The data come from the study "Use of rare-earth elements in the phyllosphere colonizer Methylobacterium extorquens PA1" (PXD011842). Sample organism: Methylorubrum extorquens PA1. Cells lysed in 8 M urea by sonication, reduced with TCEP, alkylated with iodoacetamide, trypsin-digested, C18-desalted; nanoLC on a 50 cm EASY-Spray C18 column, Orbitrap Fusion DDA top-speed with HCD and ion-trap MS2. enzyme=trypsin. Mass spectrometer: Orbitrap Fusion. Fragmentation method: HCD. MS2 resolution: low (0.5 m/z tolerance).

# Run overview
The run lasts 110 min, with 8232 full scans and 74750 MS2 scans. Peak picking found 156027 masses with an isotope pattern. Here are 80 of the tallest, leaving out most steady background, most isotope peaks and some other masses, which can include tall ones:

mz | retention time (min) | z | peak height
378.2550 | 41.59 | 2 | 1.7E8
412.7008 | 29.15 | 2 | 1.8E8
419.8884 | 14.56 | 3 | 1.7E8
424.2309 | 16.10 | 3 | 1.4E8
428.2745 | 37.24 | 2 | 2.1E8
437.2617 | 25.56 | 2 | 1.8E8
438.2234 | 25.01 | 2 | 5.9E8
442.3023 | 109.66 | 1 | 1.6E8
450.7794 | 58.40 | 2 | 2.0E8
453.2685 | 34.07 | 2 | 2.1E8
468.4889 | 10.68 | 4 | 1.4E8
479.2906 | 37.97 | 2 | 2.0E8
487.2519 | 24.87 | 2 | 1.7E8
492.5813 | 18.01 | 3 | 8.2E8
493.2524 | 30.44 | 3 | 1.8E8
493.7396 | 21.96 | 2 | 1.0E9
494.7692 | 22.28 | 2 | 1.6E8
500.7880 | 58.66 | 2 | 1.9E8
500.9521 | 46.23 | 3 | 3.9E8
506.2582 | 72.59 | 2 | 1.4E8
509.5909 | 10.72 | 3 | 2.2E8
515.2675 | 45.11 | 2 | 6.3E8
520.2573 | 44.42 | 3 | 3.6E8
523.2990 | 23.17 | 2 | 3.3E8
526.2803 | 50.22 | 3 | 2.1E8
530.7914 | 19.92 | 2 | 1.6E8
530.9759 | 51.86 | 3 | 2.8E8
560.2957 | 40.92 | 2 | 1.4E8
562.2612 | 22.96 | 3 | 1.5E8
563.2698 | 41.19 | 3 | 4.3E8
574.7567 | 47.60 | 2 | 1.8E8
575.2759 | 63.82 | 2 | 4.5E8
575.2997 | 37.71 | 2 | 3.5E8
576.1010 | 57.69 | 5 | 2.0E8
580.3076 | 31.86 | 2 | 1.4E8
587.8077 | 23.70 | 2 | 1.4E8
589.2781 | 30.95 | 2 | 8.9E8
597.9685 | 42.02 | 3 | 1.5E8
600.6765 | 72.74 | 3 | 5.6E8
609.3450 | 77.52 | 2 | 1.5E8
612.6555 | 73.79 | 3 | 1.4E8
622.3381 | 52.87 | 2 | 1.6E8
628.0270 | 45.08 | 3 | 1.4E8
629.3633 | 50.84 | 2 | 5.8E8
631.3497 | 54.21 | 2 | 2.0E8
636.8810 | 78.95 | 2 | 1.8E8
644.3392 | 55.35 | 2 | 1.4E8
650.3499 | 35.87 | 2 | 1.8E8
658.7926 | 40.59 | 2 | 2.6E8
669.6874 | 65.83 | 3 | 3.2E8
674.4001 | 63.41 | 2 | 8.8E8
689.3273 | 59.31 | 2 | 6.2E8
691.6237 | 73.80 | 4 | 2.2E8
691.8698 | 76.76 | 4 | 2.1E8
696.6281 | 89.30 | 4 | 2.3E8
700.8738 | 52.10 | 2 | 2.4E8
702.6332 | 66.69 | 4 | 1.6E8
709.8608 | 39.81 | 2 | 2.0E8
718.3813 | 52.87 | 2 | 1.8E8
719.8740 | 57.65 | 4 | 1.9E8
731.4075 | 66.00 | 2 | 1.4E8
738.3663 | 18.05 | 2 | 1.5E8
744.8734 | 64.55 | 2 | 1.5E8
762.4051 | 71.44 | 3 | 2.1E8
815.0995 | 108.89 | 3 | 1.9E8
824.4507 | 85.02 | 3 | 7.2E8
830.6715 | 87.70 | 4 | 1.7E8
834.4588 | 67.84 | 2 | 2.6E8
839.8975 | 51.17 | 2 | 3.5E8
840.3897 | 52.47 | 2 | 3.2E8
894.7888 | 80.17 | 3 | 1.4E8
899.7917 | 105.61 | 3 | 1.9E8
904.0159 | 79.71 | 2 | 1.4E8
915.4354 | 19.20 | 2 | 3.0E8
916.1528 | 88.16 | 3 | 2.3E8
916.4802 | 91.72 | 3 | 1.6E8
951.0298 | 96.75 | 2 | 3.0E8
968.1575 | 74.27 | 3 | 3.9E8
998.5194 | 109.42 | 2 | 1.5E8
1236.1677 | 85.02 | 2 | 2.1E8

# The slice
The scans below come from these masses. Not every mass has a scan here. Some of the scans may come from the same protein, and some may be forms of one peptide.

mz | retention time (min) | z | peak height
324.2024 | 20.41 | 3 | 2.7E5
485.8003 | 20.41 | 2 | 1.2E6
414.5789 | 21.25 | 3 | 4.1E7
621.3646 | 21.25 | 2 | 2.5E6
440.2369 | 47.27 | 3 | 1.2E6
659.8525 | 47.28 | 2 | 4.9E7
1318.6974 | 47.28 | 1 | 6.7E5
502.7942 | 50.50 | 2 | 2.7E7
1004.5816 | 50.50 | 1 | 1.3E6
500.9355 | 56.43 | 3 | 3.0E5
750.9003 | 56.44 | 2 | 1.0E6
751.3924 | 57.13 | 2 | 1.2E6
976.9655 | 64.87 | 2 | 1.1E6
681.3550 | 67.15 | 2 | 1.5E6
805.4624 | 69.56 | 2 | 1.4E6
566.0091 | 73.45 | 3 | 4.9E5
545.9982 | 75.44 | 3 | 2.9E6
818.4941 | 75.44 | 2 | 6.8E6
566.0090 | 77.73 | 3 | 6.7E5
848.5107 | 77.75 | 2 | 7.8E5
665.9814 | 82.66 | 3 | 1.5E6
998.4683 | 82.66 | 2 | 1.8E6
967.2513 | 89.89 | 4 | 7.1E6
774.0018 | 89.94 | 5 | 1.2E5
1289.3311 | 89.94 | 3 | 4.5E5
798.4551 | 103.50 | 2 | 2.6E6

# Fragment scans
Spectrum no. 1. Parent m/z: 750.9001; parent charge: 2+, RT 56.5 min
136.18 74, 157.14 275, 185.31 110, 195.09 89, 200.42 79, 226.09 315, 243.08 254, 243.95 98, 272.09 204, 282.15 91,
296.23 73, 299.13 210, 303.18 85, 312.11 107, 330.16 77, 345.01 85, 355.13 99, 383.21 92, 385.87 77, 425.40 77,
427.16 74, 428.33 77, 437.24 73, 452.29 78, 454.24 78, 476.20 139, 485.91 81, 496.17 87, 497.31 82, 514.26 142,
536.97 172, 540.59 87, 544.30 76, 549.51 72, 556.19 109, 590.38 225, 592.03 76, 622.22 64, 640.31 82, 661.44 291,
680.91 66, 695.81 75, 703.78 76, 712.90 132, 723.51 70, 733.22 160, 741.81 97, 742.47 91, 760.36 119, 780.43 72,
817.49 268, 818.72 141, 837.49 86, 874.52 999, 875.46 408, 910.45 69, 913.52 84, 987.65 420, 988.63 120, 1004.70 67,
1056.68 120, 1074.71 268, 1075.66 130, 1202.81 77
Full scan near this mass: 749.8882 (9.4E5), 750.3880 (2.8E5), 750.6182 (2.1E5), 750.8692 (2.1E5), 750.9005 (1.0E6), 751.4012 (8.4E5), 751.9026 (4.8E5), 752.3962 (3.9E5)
Proposed sequence: AINQSLGGVANGFPR (secure)
Protein: Formate--tetrahydrofolate ligase (fhs, A9VZT0, Methylorubrum extorquens)
Interpreted peaks:
874.52  y9+
987.65  y10+
875.46  y9+ iso1
661.44  y6+
157.14  a2+ or y1-H2O+
1074.71  y11+
817.49  y8+
590.38  y5+
299.13  b3+
272.09  y2+
514.26  b5+
476.20  y4+
1075.66  y11+ iso1
1056.68  y11-H2O+
988.63  y10+ iso1
760.36  y7+
185.31  b2+
741.81  prec-H2O++
282.15  b3-NH3+
496.17  b5-H2O+
1202.81  y12+
427.16  b4+
723.51  b8-H2O+

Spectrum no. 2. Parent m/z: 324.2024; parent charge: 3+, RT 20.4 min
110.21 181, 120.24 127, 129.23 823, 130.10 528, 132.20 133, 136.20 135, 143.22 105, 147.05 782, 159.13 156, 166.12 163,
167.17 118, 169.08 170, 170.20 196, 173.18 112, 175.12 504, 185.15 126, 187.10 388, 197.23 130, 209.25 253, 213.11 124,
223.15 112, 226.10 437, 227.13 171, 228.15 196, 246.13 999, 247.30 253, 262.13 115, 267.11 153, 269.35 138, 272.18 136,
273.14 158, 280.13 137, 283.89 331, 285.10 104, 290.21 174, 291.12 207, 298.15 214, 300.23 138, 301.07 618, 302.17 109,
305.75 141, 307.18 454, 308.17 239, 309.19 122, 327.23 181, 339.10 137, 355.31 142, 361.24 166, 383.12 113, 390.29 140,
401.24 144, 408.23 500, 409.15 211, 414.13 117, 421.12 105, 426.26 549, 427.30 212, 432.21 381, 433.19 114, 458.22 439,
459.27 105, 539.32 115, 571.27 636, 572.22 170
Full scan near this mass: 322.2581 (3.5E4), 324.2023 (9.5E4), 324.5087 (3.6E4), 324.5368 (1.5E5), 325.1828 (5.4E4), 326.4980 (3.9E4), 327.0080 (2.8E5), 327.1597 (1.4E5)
Proposed sequence: KPVTLADVK (secure)
Protein: Formate--tetrahydrofolate ligase (fhs, A9VZT0, Methylorubrum extorquens)
Interpreted peaks:
246.13  y2+
147.05  y1+
426.26  b4+
307.18  b3-H2O+
226.10  b2+
432.21  y4+
427.30  b4+ iso1
228.15  y2-H2O+
361.24  y3+
273.14  y5++
305.75  b6++
539.32  b5+
433.19  y4+ iso1

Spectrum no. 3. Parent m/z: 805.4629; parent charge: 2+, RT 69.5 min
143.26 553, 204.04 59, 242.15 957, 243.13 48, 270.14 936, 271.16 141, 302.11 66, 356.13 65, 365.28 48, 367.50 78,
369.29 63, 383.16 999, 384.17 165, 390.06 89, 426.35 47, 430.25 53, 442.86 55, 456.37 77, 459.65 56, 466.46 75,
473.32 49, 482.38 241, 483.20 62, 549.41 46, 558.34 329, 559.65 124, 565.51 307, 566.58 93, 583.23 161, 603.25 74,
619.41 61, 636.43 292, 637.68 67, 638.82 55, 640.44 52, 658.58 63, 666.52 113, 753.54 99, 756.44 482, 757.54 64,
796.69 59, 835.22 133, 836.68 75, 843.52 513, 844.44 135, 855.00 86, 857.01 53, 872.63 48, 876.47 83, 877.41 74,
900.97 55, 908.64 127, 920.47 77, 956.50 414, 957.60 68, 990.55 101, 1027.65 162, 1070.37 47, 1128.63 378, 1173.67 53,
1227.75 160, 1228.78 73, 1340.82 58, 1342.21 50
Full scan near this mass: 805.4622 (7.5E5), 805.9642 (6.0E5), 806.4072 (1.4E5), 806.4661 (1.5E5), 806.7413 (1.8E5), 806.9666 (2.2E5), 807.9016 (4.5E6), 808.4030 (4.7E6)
Proposed sequence: [Carbamidomethyl]-LVLVTAISPTPAGEGK (uncertain)
Protein: Formate--tetrahydrofolate ligase (fhs, A9VZT0, Methylorubrum extorquens), if the peptide is right
Interpreted peaks:
383.16  b3+
242.15  a2+
270.14  b2+
143.26  a1+
843.52  y9+
756.44  y8+
956.50  y10+
1128.63  y12+
558.34  y6+
636.43  b6-H2O+
482.38  b4+
384.17  b3+ iso1
1027.65  y11+
583.23  b5+
1227.75  y13+
844.44  y9+ iso1
390.06  y4+
836.68  b8-H2O+
1228.78  y13+ iso1
957.60  y10+ iso1
757.54  y8+ iso1
483.20  b4+ iso1
204.04  y2+
796.69  prec-H2O++
1340.82  y14+
365.28  b3-H2O+

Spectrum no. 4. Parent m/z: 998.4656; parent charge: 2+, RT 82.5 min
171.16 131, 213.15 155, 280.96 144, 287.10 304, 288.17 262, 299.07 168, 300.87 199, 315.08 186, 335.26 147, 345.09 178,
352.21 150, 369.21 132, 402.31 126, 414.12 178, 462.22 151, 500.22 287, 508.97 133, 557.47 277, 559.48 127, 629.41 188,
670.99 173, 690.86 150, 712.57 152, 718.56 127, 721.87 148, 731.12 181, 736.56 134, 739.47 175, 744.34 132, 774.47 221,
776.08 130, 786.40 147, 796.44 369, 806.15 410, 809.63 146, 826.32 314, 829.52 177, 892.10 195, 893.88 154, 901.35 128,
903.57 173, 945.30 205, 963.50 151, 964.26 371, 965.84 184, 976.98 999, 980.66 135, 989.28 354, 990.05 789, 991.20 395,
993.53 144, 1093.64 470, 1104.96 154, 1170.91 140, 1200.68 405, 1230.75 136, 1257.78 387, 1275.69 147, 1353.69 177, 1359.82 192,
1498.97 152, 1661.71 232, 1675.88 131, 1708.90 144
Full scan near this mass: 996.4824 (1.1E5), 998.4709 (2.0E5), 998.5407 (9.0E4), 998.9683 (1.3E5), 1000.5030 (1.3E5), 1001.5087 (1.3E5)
Proposed sequence: [Carbamyl]-AVMC[Carbamidomethyl]LREPSLGPC[Carbamidomethyl]FGMK (outside chance)
Protein: Formate--tetrahydrofolate ligase (fhs, A9VZT0, Methylorubrum extorquens), if the peptide is right
Interpreted peaks:
1093.64  y10+
1200.68  b10+
1257.78  b11+
796.44  y7+
989.28  prec-H2O++
826.32  y14++
1661.71  b14+
774.47  b6+
892.10  y15++
629.41  b11++
739.47  y6+
903.57  b7+
335.26  y3+

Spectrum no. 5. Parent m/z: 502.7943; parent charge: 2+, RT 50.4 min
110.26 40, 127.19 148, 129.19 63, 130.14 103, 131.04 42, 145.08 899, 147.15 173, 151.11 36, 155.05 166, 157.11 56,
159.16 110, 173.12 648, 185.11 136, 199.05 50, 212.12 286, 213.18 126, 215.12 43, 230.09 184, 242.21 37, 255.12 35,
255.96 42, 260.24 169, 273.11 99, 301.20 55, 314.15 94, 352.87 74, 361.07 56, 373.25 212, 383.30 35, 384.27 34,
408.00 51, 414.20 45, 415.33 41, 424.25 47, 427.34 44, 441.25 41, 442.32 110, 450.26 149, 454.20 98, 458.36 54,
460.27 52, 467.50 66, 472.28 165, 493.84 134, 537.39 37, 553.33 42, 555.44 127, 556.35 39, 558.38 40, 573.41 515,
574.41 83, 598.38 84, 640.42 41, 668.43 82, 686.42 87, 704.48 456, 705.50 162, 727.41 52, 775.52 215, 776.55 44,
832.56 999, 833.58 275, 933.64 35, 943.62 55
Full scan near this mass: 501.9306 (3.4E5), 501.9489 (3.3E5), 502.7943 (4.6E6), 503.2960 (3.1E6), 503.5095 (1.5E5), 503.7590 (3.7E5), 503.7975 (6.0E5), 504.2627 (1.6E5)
Proposed sequence: ATGAMTVLLK (secure)
Protein: Formate--tetrahydrofolate ligase (fhs, A9VZT0, Methylorubrum extorquens)
Interpreted peaks:
832.56  y8+
145.08  a2+
173.12  b2+
573.41  y5+
704.48  y6+
212.12  b3-H2O+
833.58  y8+ iso1
775.52  y7+
373.25  y3+
230.09  b3+
147.15  y1+
260.24  y2+
155.05  b2-H2O+
472.28  y4+
705.50  y6+ iso1
493.84  prec-H2O++
555.44  y5-H2O+
130.14  y1-NH3+
273.11  a4+
686.42  y6-H2O+
574.41  y5+ iso1
352.87  y6++
467.50  y9++
129.19  y1-H2O+
301.20  b4+
727.41  b8-H2O+
414.20  b5-H2O+
776.55  y7+ iso1
242.21  y2-H2O+
933.64  y9+

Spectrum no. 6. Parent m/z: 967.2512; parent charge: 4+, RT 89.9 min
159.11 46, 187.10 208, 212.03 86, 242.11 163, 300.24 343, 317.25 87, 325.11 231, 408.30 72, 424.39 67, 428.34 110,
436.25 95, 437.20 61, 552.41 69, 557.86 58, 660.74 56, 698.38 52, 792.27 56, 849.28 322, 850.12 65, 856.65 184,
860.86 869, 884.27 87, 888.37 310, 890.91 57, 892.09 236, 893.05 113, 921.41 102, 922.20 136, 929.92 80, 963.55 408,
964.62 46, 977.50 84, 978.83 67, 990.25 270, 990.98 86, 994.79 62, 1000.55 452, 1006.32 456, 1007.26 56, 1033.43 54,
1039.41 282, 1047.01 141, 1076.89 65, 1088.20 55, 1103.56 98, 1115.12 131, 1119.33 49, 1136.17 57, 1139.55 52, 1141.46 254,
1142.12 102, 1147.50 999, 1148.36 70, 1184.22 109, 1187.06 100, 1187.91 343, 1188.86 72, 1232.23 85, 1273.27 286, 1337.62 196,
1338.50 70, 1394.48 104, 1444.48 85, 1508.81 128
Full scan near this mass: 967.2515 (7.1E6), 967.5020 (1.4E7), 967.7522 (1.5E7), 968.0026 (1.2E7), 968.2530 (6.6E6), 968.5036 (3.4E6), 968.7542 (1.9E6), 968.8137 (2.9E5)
Proposed sequence: DALQPNLVQTLEGNPALIHGGPFANIAHGC[Carbamidomethyl]NSVIATR (probable)
Protein: Formate--tetrahydrofolate ligase (fhs, A9VZT0, Methylorubrum extorquens)
Interpreted peaks:
1006.32  y29+++
300.24  b3+
888.37  b17++
990.25  y19++
892.09  y26+++
187.10  b2+
1337.62  y26++
1047.01  y20++
428.34  b4+
921.41  y18++
1187.06  y23++
1103.56  y21++ or b32+++
1444.48  y28++
977.50  y9+
929.92  y27+++
1076.89  y31+++
557.86  y10++
159.11  a2+

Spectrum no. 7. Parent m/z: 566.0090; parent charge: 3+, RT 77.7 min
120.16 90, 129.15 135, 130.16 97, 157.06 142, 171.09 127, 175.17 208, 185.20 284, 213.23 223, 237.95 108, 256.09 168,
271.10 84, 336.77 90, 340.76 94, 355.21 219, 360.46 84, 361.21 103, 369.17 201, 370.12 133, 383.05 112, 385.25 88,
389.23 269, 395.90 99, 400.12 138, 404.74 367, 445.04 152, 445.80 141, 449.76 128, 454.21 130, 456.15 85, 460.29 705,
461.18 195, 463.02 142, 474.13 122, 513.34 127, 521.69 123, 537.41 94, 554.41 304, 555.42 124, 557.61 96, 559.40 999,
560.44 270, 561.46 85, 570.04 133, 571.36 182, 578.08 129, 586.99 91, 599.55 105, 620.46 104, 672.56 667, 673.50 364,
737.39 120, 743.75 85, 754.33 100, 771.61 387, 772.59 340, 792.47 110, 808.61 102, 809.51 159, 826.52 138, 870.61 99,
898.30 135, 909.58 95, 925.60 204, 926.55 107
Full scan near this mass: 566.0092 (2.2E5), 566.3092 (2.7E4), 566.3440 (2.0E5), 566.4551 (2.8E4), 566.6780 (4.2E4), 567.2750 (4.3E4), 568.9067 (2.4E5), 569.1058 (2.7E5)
Proposed sequence: QTGLK[Carbamyl]PSAVVIVATIR (probable)
Protein: Formate--tetrahydrofolate ligase (fhs, A9VZT0, Methylorubrum extorquens)
Interpreted peaks:
559.40  y5+
460.29  y4+
672.56  y6+
771.61  y7+
404.74  b8-H2O++
673.50  y6+ iso1
554.41  y11-H2O++ or b5-NH3+
560.44  y5+ iso1
389.23  y3+
175.17  y1+
925.60  b9+
461.18  y4+ iso1
571.36  b5+
826.52  b8+
926.55  b9+ iso1
870.61  y8+
336.77  y6++

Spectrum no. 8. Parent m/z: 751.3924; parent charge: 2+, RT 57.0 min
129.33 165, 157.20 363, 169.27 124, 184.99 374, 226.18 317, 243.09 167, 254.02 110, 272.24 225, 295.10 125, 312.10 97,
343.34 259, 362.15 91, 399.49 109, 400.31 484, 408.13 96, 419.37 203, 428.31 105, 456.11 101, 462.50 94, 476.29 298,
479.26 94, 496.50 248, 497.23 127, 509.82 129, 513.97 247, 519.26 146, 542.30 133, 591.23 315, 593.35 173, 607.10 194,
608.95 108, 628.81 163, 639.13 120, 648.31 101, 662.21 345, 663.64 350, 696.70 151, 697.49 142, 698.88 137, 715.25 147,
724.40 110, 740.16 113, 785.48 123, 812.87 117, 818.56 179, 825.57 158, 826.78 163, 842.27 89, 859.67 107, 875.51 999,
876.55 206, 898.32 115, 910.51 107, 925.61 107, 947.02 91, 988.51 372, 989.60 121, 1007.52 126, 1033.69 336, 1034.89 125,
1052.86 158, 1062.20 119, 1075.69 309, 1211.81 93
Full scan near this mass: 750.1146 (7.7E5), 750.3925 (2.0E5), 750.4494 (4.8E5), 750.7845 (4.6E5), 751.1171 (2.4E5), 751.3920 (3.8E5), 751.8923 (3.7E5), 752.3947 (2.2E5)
Against scan 1, the neutral mass is about 0.98 Da heavier. Recurring here: scan 1's b2+, y2+ and y4+.
Proposed sequence: AINQSLGGVAN[Deamidated]GFPR (secure)
Protein: Formate--tetrahydrofolate ligase (fhs, A9VZT0, Methylorubrum extorquens)
Interpreted peaks:
875.51  y9+
184.99  b2+
988.51  y10+
157.20  a2+
662.21  y6+
591.23  y5+
1075.69  y11+
476.29  y4+
272.24  y2+
876.55  y9+ iso1
419.37  y3+
818.56  y8+
497.23  b5-NH3+
989.60  y10+ iso1
724.40  b8-NH3+

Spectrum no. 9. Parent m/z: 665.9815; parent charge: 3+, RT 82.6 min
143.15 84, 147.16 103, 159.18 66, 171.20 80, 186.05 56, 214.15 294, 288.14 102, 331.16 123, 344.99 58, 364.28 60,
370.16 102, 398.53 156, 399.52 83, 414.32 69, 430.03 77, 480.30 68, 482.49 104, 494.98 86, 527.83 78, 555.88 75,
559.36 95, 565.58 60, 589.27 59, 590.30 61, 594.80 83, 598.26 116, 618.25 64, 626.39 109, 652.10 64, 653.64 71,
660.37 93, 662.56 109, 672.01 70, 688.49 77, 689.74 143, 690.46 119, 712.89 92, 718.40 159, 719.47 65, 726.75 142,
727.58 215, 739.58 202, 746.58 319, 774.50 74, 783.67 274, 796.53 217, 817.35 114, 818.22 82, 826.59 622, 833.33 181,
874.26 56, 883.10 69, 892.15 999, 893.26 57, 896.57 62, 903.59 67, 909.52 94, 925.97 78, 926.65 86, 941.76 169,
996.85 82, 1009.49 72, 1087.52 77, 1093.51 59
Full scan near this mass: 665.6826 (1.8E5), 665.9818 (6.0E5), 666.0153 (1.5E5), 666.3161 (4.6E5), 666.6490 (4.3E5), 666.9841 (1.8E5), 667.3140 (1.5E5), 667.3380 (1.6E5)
Proposed sequence: [Carbamyl]-AVMC[Carbamidomethyl]LREPSLGPC[Carbamidomethyl]FGMK (probable)
Protein: Formate--tetrahydrofolate ligase (fhs, A9VZT0, Methylorubrum extorquens)
Interpreted peaks:
892.15  y15++
826.59  y14++
746.58  y13++
214.15  b2+
796.53  y7+
739.58  y6+
941.76  y16++
482.49  y4+
147.16  y1+
909.52  y8+
660.37  prec-H2O+++
1087.52  b9+
774.50  b6+
883.10  y15-H2O++
903.59  b7+
618.25  b5+
1093.51  y10+

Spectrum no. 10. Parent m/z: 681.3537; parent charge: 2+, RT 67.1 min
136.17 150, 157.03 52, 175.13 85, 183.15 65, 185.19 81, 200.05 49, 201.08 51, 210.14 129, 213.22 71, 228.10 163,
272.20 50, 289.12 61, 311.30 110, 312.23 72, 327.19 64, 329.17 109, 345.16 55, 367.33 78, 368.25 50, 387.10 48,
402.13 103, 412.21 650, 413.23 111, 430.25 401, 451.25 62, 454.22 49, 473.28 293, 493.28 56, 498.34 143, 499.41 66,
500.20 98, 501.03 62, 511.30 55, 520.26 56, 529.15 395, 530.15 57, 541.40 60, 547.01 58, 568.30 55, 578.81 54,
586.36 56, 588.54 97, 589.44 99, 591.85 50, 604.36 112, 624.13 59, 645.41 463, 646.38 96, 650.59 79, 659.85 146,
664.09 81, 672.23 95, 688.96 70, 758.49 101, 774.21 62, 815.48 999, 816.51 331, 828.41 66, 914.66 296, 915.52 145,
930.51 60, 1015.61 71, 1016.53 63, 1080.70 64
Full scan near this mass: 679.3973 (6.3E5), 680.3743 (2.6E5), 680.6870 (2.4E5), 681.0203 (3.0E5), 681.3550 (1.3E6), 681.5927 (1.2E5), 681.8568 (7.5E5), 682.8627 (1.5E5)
Proposed sequence: [Carbamyl]-TTTTVGLGDALNR (probable)
Protein: Formate--tetrahydrofolate ligase (fhs, A9VZT0, Methylorubrum extorquens)
Interpreted peaks:
815.48  y8+
645.41  y6+
430.25  b4-H2O+
816.51  y8+ iso1
914.66  y9+
473.28  y4+
228.10  b2-H2O+
915.52  y9+ iso1
604.36  b6+
329.17  b3-H2O+
758.49  y7+
588.54  y5+
646.38  y6+ iso1
672.23  prec-H2O++
175.13  y1+
1015.61  y10+
289.12  y2+
586.36  b6-H2O+
272.20  y2-NH3+

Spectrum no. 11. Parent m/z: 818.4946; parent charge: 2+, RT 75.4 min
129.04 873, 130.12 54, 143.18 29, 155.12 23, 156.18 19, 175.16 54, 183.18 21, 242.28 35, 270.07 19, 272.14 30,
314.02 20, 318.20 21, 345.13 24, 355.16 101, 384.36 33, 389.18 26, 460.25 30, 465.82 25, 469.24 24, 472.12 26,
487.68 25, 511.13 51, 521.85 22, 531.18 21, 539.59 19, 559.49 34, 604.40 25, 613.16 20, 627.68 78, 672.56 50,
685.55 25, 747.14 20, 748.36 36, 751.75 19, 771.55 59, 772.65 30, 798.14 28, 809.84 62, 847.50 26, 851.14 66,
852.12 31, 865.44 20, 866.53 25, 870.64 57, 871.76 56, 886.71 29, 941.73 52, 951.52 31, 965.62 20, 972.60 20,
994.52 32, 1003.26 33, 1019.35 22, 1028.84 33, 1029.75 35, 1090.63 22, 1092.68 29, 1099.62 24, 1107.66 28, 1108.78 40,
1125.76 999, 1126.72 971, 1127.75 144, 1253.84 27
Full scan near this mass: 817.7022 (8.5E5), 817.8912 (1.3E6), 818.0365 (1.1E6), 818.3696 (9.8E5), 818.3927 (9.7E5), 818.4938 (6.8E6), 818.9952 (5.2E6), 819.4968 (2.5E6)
Compared with scan 7, this peptide measures about 60.03 Da lighter. Recurring here: that scan's y1+, y3+, y4+, y5+, y6+, y7+ and y8+. Moved by the same mass: scan 7's b9+ to 865.44.
Proposed sequence: [Gln->pyro-Glu]-QTGLKPSAVVIVATIR (secure)
Protein: Formate--tetrahydrofolate ligase (fhs, A9VZT0, Methylorubrum extorquens)
Interpreted peaks:
1125.76  y11+
355.16  a4+
771.55  y7+
870.64  y8+
175.16  y1+
941.73  y9+
672.56  y6+
1108.78  y11-NH3+
748.36  b8-H2O+
242.28  a3+
559.49  y5+
1028.84  y10+
460.25  y4+
772.65  y7+ iso1
1107.66  y11-H2O+
1253.84  y12+
389.18  y3+
847.50  b9-H2O+
865.44  b9+

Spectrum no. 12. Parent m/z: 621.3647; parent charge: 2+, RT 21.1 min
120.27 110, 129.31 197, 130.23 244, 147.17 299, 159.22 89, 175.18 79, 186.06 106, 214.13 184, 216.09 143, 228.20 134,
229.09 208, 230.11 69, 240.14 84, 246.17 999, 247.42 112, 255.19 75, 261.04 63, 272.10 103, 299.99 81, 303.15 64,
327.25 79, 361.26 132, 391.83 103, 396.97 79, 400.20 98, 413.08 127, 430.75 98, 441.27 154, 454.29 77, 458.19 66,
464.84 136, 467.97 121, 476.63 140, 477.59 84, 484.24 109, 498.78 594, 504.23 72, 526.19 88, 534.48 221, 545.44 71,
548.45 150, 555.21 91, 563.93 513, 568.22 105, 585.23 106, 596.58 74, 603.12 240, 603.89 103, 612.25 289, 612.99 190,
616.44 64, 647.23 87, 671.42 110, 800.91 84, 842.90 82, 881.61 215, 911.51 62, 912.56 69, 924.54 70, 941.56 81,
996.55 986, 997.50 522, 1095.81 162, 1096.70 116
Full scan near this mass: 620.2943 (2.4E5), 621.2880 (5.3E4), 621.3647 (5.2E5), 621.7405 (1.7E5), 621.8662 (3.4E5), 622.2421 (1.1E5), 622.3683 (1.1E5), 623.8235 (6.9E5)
Relative to scan 2, this peptide measures about 271.13 Da heavier. The peaks in common include scan 2's y1+, y2+ and y3+. Shifted by that mass, divided by the ion's charge: scan 2's b6++ to 441.27 (b8++ here).
Proposed sequence: DRKPVTLADVK (secure)
Protein: Formate--tetrahydrofolate ligase (fhs, A9VZT0, Methylorubrum extorquens)
Interpreted peaks:
246.17  y2+
996.55  b9+
498.78  b9++
997.50  b9+ iso1
563.93  y10++
147.17  y1+
881.61  b8+
441.27  b8++
228.20  y2-H2O+
361.26  y3+
272.10  b2+
400.20  b3+
255.19  b2-NH3+
596.58  b5+
545.44  y5+

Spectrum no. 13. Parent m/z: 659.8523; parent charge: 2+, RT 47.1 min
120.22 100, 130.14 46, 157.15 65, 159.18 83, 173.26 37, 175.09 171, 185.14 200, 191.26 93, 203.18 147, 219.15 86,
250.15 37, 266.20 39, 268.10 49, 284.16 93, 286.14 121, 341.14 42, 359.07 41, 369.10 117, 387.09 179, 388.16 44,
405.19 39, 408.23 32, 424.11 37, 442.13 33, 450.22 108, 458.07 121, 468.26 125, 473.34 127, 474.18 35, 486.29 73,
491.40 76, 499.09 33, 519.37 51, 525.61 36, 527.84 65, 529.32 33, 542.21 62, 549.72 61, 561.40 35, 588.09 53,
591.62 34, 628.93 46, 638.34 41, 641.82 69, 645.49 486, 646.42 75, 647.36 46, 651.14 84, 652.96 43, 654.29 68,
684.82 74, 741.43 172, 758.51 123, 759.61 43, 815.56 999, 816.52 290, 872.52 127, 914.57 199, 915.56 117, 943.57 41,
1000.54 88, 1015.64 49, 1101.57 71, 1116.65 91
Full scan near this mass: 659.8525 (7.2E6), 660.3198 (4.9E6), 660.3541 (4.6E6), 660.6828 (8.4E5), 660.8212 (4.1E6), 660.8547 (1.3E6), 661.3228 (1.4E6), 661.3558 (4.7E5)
Compared with scan 10, the neutral mass is about 43.00 Da lighter. Recurring here: scan 10's y4+, y6+, y7+, y8+, y9+ and y10+. Moved by the same mass: scan 10's b6+ to 561.40.
Proposed sequence: TTTTVGLGDALNR (secure)
Protein: Formate--tetrahydrofolate ligase (fhs, A9VZT0, Methylorubrum extorquens)
Interpreted peaks:
815.56  y8+
645.49  y6+
816.52  y8+ iso1
185.14  b2-H2O+
914.57  y9+
741.43  y7-NH3+
175.09  y1+ or a2+
203.18  b2+
473.34  y4+
758.51  y7+
458.07  y9++
286.14  b3-H2O+
915.56  y9+ iso1
1116.65  y11+
651.14  prec-H2O++
486.29  b5-H2O+
157.15  y1-H2O+
1015.64  y10+
759.61  y7+ iso1
405.19  b4+
474.18  y4+ iso1
561.40  b6+

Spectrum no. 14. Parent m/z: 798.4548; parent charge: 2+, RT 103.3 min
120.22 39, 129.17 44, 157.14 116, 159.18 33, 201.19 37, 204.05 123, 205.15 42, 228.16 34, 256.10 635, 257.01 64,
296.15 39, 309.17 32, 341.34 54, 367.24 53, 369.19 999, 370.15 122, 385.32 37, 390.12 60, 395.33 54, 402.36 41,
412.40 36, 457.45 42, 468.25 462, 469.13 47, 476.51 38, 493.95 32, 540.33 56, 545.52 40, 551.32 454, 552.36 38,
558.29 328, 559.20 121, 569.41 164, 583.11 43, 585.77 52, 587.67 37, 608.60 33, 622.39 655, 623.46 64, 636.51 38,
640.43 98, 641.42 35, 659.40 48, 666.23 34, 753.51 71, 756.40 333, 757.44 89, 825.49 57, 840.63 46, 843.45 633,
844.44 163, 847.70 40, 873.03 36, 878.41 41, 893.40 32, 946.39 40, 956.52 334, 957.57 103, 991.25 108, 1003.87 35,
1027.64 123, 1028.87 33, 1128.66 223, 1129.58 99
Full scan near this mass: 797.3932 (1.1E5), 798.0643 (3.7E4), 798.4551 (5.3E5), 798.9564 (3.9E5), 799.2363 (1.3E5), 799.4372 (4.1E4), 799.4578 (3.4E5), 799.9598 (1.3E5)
Proposed sequence: [Carbamyl]-LVLVTAISPTPAGEGK (probable)
Protein: Formate--tetrahydrofolate ligase (fhs, A9VZT0, Methylorubrum extorquens)
Interpreted peaks:
369.19  b3+
622.39  b6-H2O+
256.10  b2+
843.45  y9+
468.25  b4+
551.32  b5-H2O+
956.52  y10+
756.40  y8+
558.29  y6+
1128.66  y12+
569.41  b5+
844.44  y9+ iso1
1027.64  y11+
204.05  y2+
370.15  b3+ iso1
559.20  y6+ iso1
157.14  b1+
957.57  y10+ iso1
1129.58  y12+ iso1
640.43  b6+
757.44  y8+ iso1
753.51  b7+
623.46  b6-H2O+ iso1
390.12  y4+
825.49  y9-H2O+
540.33  y6-H2O+
341.34  a3+
659.40  y7+
469.13  b4+ iso1
840.63  b8+
228.16  a2+

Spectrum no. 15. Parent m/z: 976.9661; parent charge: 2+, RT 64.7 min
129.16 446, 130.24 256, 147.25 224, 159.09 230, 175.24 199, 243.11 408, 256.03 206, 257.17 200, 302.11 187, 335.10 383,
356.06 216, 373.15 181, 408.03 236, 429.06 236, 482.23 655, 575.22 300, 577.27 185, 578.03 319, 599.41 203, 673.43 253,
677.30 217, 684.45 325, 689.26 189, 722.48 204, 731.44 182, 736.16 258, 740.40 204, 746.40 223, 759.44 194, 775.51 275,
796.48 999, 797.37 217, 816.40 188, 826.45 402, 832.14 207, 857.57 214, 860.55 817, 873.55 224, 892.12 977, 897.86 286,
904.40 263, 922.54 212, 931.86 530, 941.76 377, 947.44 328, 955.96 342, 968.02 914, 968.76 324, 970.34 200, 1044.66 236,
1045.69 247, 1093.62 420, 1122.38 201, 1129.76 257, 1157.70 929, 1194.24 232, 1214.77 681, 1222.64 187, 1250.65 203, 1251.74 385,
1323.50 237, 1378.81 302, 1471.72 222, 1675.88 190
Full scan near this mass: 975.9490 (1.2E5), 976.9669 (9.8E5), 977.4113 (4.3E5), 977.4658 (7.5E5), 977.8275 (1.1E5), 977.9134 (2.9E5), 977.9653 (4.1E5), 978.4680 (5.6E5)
Compared with scan 9, the neutral mass is about 43.01 Da lighter. Shared peaks include scan 9's y1+, y4+, y7+, y10+, y13++, y14++, y15++ and y16++. Shifted by that mass: scan 9's b5+ to 575.22, b6+ to 731.44, b7+ to 860.55, b9+ to 1044.66.
Proposed sequence: AVMC[Carbamidomethyl]LREPSLGPC[Carbamidomethyl]FGMK (secure)
Protein: Formate--tetrahydrofolate ligase (fhs, A9VZT0, Methylorubrum extorquens)
Interpreted peaks:
796.48  y7+
892.12  y15++
1157.70  b10+
968.02  prec-H2O++
860.55  b7+
1214.77  b11+
482.23  y4+
129.16  y1-H2O+
1093.62  y10+
826.45  y14++
335.10  y3+
941.76  y16++
1378.81  y12+
575.22  b5+
1044.66  b9+
147.25  y1+
746.40  y13++
1471.72  b13+
797.37  y7+ iso1
722.48  y6-NH3+
1675.88  b15+
1222.64  y11+
731.44  b6+

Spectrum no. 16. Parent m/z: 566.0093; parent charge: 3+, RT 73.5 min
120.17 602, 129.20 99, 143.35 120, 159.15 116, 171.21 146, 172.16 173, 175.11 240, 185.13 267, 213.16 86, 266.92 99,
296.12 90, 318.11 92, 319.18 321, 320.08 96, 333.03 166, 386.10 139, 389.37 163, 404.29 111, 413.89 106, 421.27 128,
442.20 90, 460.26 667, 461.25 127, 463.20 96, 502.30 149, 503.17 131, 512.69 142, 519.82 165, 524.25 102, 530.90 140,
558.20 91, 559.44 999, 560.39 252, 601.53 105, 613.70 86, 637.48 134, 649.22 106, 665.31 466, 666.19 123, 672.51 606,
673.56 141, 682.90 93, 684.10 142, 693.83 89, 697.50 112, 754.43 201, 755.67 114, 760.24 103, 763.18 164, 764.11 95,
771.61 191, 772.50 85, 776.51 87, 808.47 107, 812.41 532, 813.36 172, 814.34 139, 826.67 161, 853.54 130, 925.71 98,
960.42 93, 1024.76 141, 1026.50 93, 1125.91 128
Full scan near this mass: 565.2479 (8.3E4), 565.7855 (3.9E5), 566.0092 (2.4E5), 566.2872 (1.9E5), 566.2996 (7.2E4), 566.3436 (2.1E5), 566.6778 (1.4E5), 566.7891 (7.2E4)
The same precursor as scan 7, but 4 min earlier. A modification may sit on another residue here, which would move the fragments between the two sites. The peaks in common include that scan's b8+, b9+, y1+, y3+, y4+, y5+, y6+ and y7+.
Proposed sequence: [Carbamyl]-QTGLKPSAVVIVATIR (favoured); alternatively QTGLK[Carbamyl]PSAVVIVATIR (outside chance)
Localization is not certain.
Protein: Formate--tetrahydrofolate ligase (fhs, A9VZT0, Methylorubrum extorquens), if the peptide is right
Interpreted peaks under the best match:
559.44  y5+
460.26  y4+
672.51  y6+
560.39  y5+ iso1
175.11  y1+
771.61  y7+
172.16  b1+
763.18  y15++
389.37  y3+
826.67  b8+
684.10  y13++
673.56  y6+ iso1
1024.76  b10+
1125.91  y11+
461.25  y4+ iso1
808.47  b8-H2O+
413.89  b8++
925.71  b9+
772.50  y7+ iso1

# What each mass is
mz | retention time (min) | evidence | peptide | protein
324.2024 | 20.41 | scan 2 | KPVTLADVK | fhs
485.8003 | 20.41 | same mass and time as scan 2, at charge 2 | KPVTLADVK | fhs
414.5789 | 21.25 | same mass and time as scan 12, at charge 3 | DRKPVTLADVK | fhs
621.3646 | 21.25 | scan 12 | DRKPVTLADVK | fhs
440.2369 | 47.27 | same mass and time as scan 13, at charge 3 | TTTTVGLGDALNR | fhs
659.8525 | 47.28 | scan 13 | TTTTVGLGDALNR | fhs
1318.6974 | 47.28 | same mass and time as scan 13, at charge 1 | TTTTVGLGDALNR | fhs
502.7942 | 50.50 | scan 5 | ATGAMTVLLK | fhs
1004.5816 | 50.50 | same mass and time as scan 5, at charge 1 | ATGAMTVLLK | fhs
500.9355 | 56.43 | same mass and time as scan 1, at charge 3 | AINQSLGGVANGFPR | fhs
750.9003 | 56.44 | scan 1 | AINQSLGGVANGFPR | fhs
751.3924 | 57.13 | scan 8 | AINQSLGGVAN[Deamidated]GFPR | fhs
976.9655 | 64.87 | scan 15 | AVMC[Carbamidomethyl]LREPSLGPC[Carbamidomethyl]FGMK | fhs
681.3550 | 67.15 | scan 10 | [Carbamyl]-TTTTVGLGDALNR | fhs
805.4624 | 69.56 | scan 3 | [Carbamidomethyl]-LVLVTAISPTPAGEGK (uncertain) | fhs, if the peptide is right
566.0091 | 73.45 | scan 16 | [Carbamyl]-QTGLKPSAVVIVATIR (uncertain) | fhs, if the peptide is right
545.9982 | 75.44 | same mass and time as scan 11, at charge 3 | [Gln->pyro-Glu]-QTGLKPSAVVIVATIR | fhs
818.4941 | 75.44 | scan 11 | [Gln->pyro-Glu]-QTGLKPSAVVIVATIR | fhs
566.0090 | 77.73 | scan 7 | QTGLK[Carbamyl]PSAVVIVATIR | fhs
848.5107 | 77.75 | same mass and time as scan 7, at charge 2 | QTGLK[Carbamyl]PSAVVIVATIR | fhs
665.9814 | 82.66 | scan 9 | [Carbamyl]-AVMC[Carbamidomethyl]LREPSLGPC[Carbamidomethyl]FGMK | fhs
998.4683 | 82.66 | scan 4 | [Carbamyl]-AVMC[Carbamidomethyl]LREPSLGPC[Carbamidomethyl]FGMK (only a guess) | fhs, if the peptide is right
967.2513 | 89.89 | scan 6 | DALQPNLVQTLEGNPALIHGGPFANIAHGC[Carbamidomethyl]NSVIATR | fhs
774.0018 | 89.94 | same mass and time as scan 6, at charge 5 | DALQPNLVQTLEGNPALIHGGPFANIAHGC[Carbamidomethyl]NSVIATR | fhs
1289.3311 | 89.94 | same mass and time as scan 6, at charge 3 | DALQPNLVQTLEGNPALIHGGPFANIAHGC[Carbamidomethyl]NSVIATR | fhs
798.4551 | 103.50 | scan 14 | [Carbamyl]-LVLVTAISPTPAGEGK | fhs

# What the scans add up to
- Scans 1, 2, 5, 6, 7, 8, 9, 10, 11, 12, 13, 14 and 15: 9 peptides of Formate--tetrahydrofolate ligase (fhs, A9VZT0, Methylorubrum extorquens). These scans cover residues 56-84, 89-105, 176-190, 229-286 and 317-332 of its 557 residues. Scans 3, 4 and 16 may belong here too.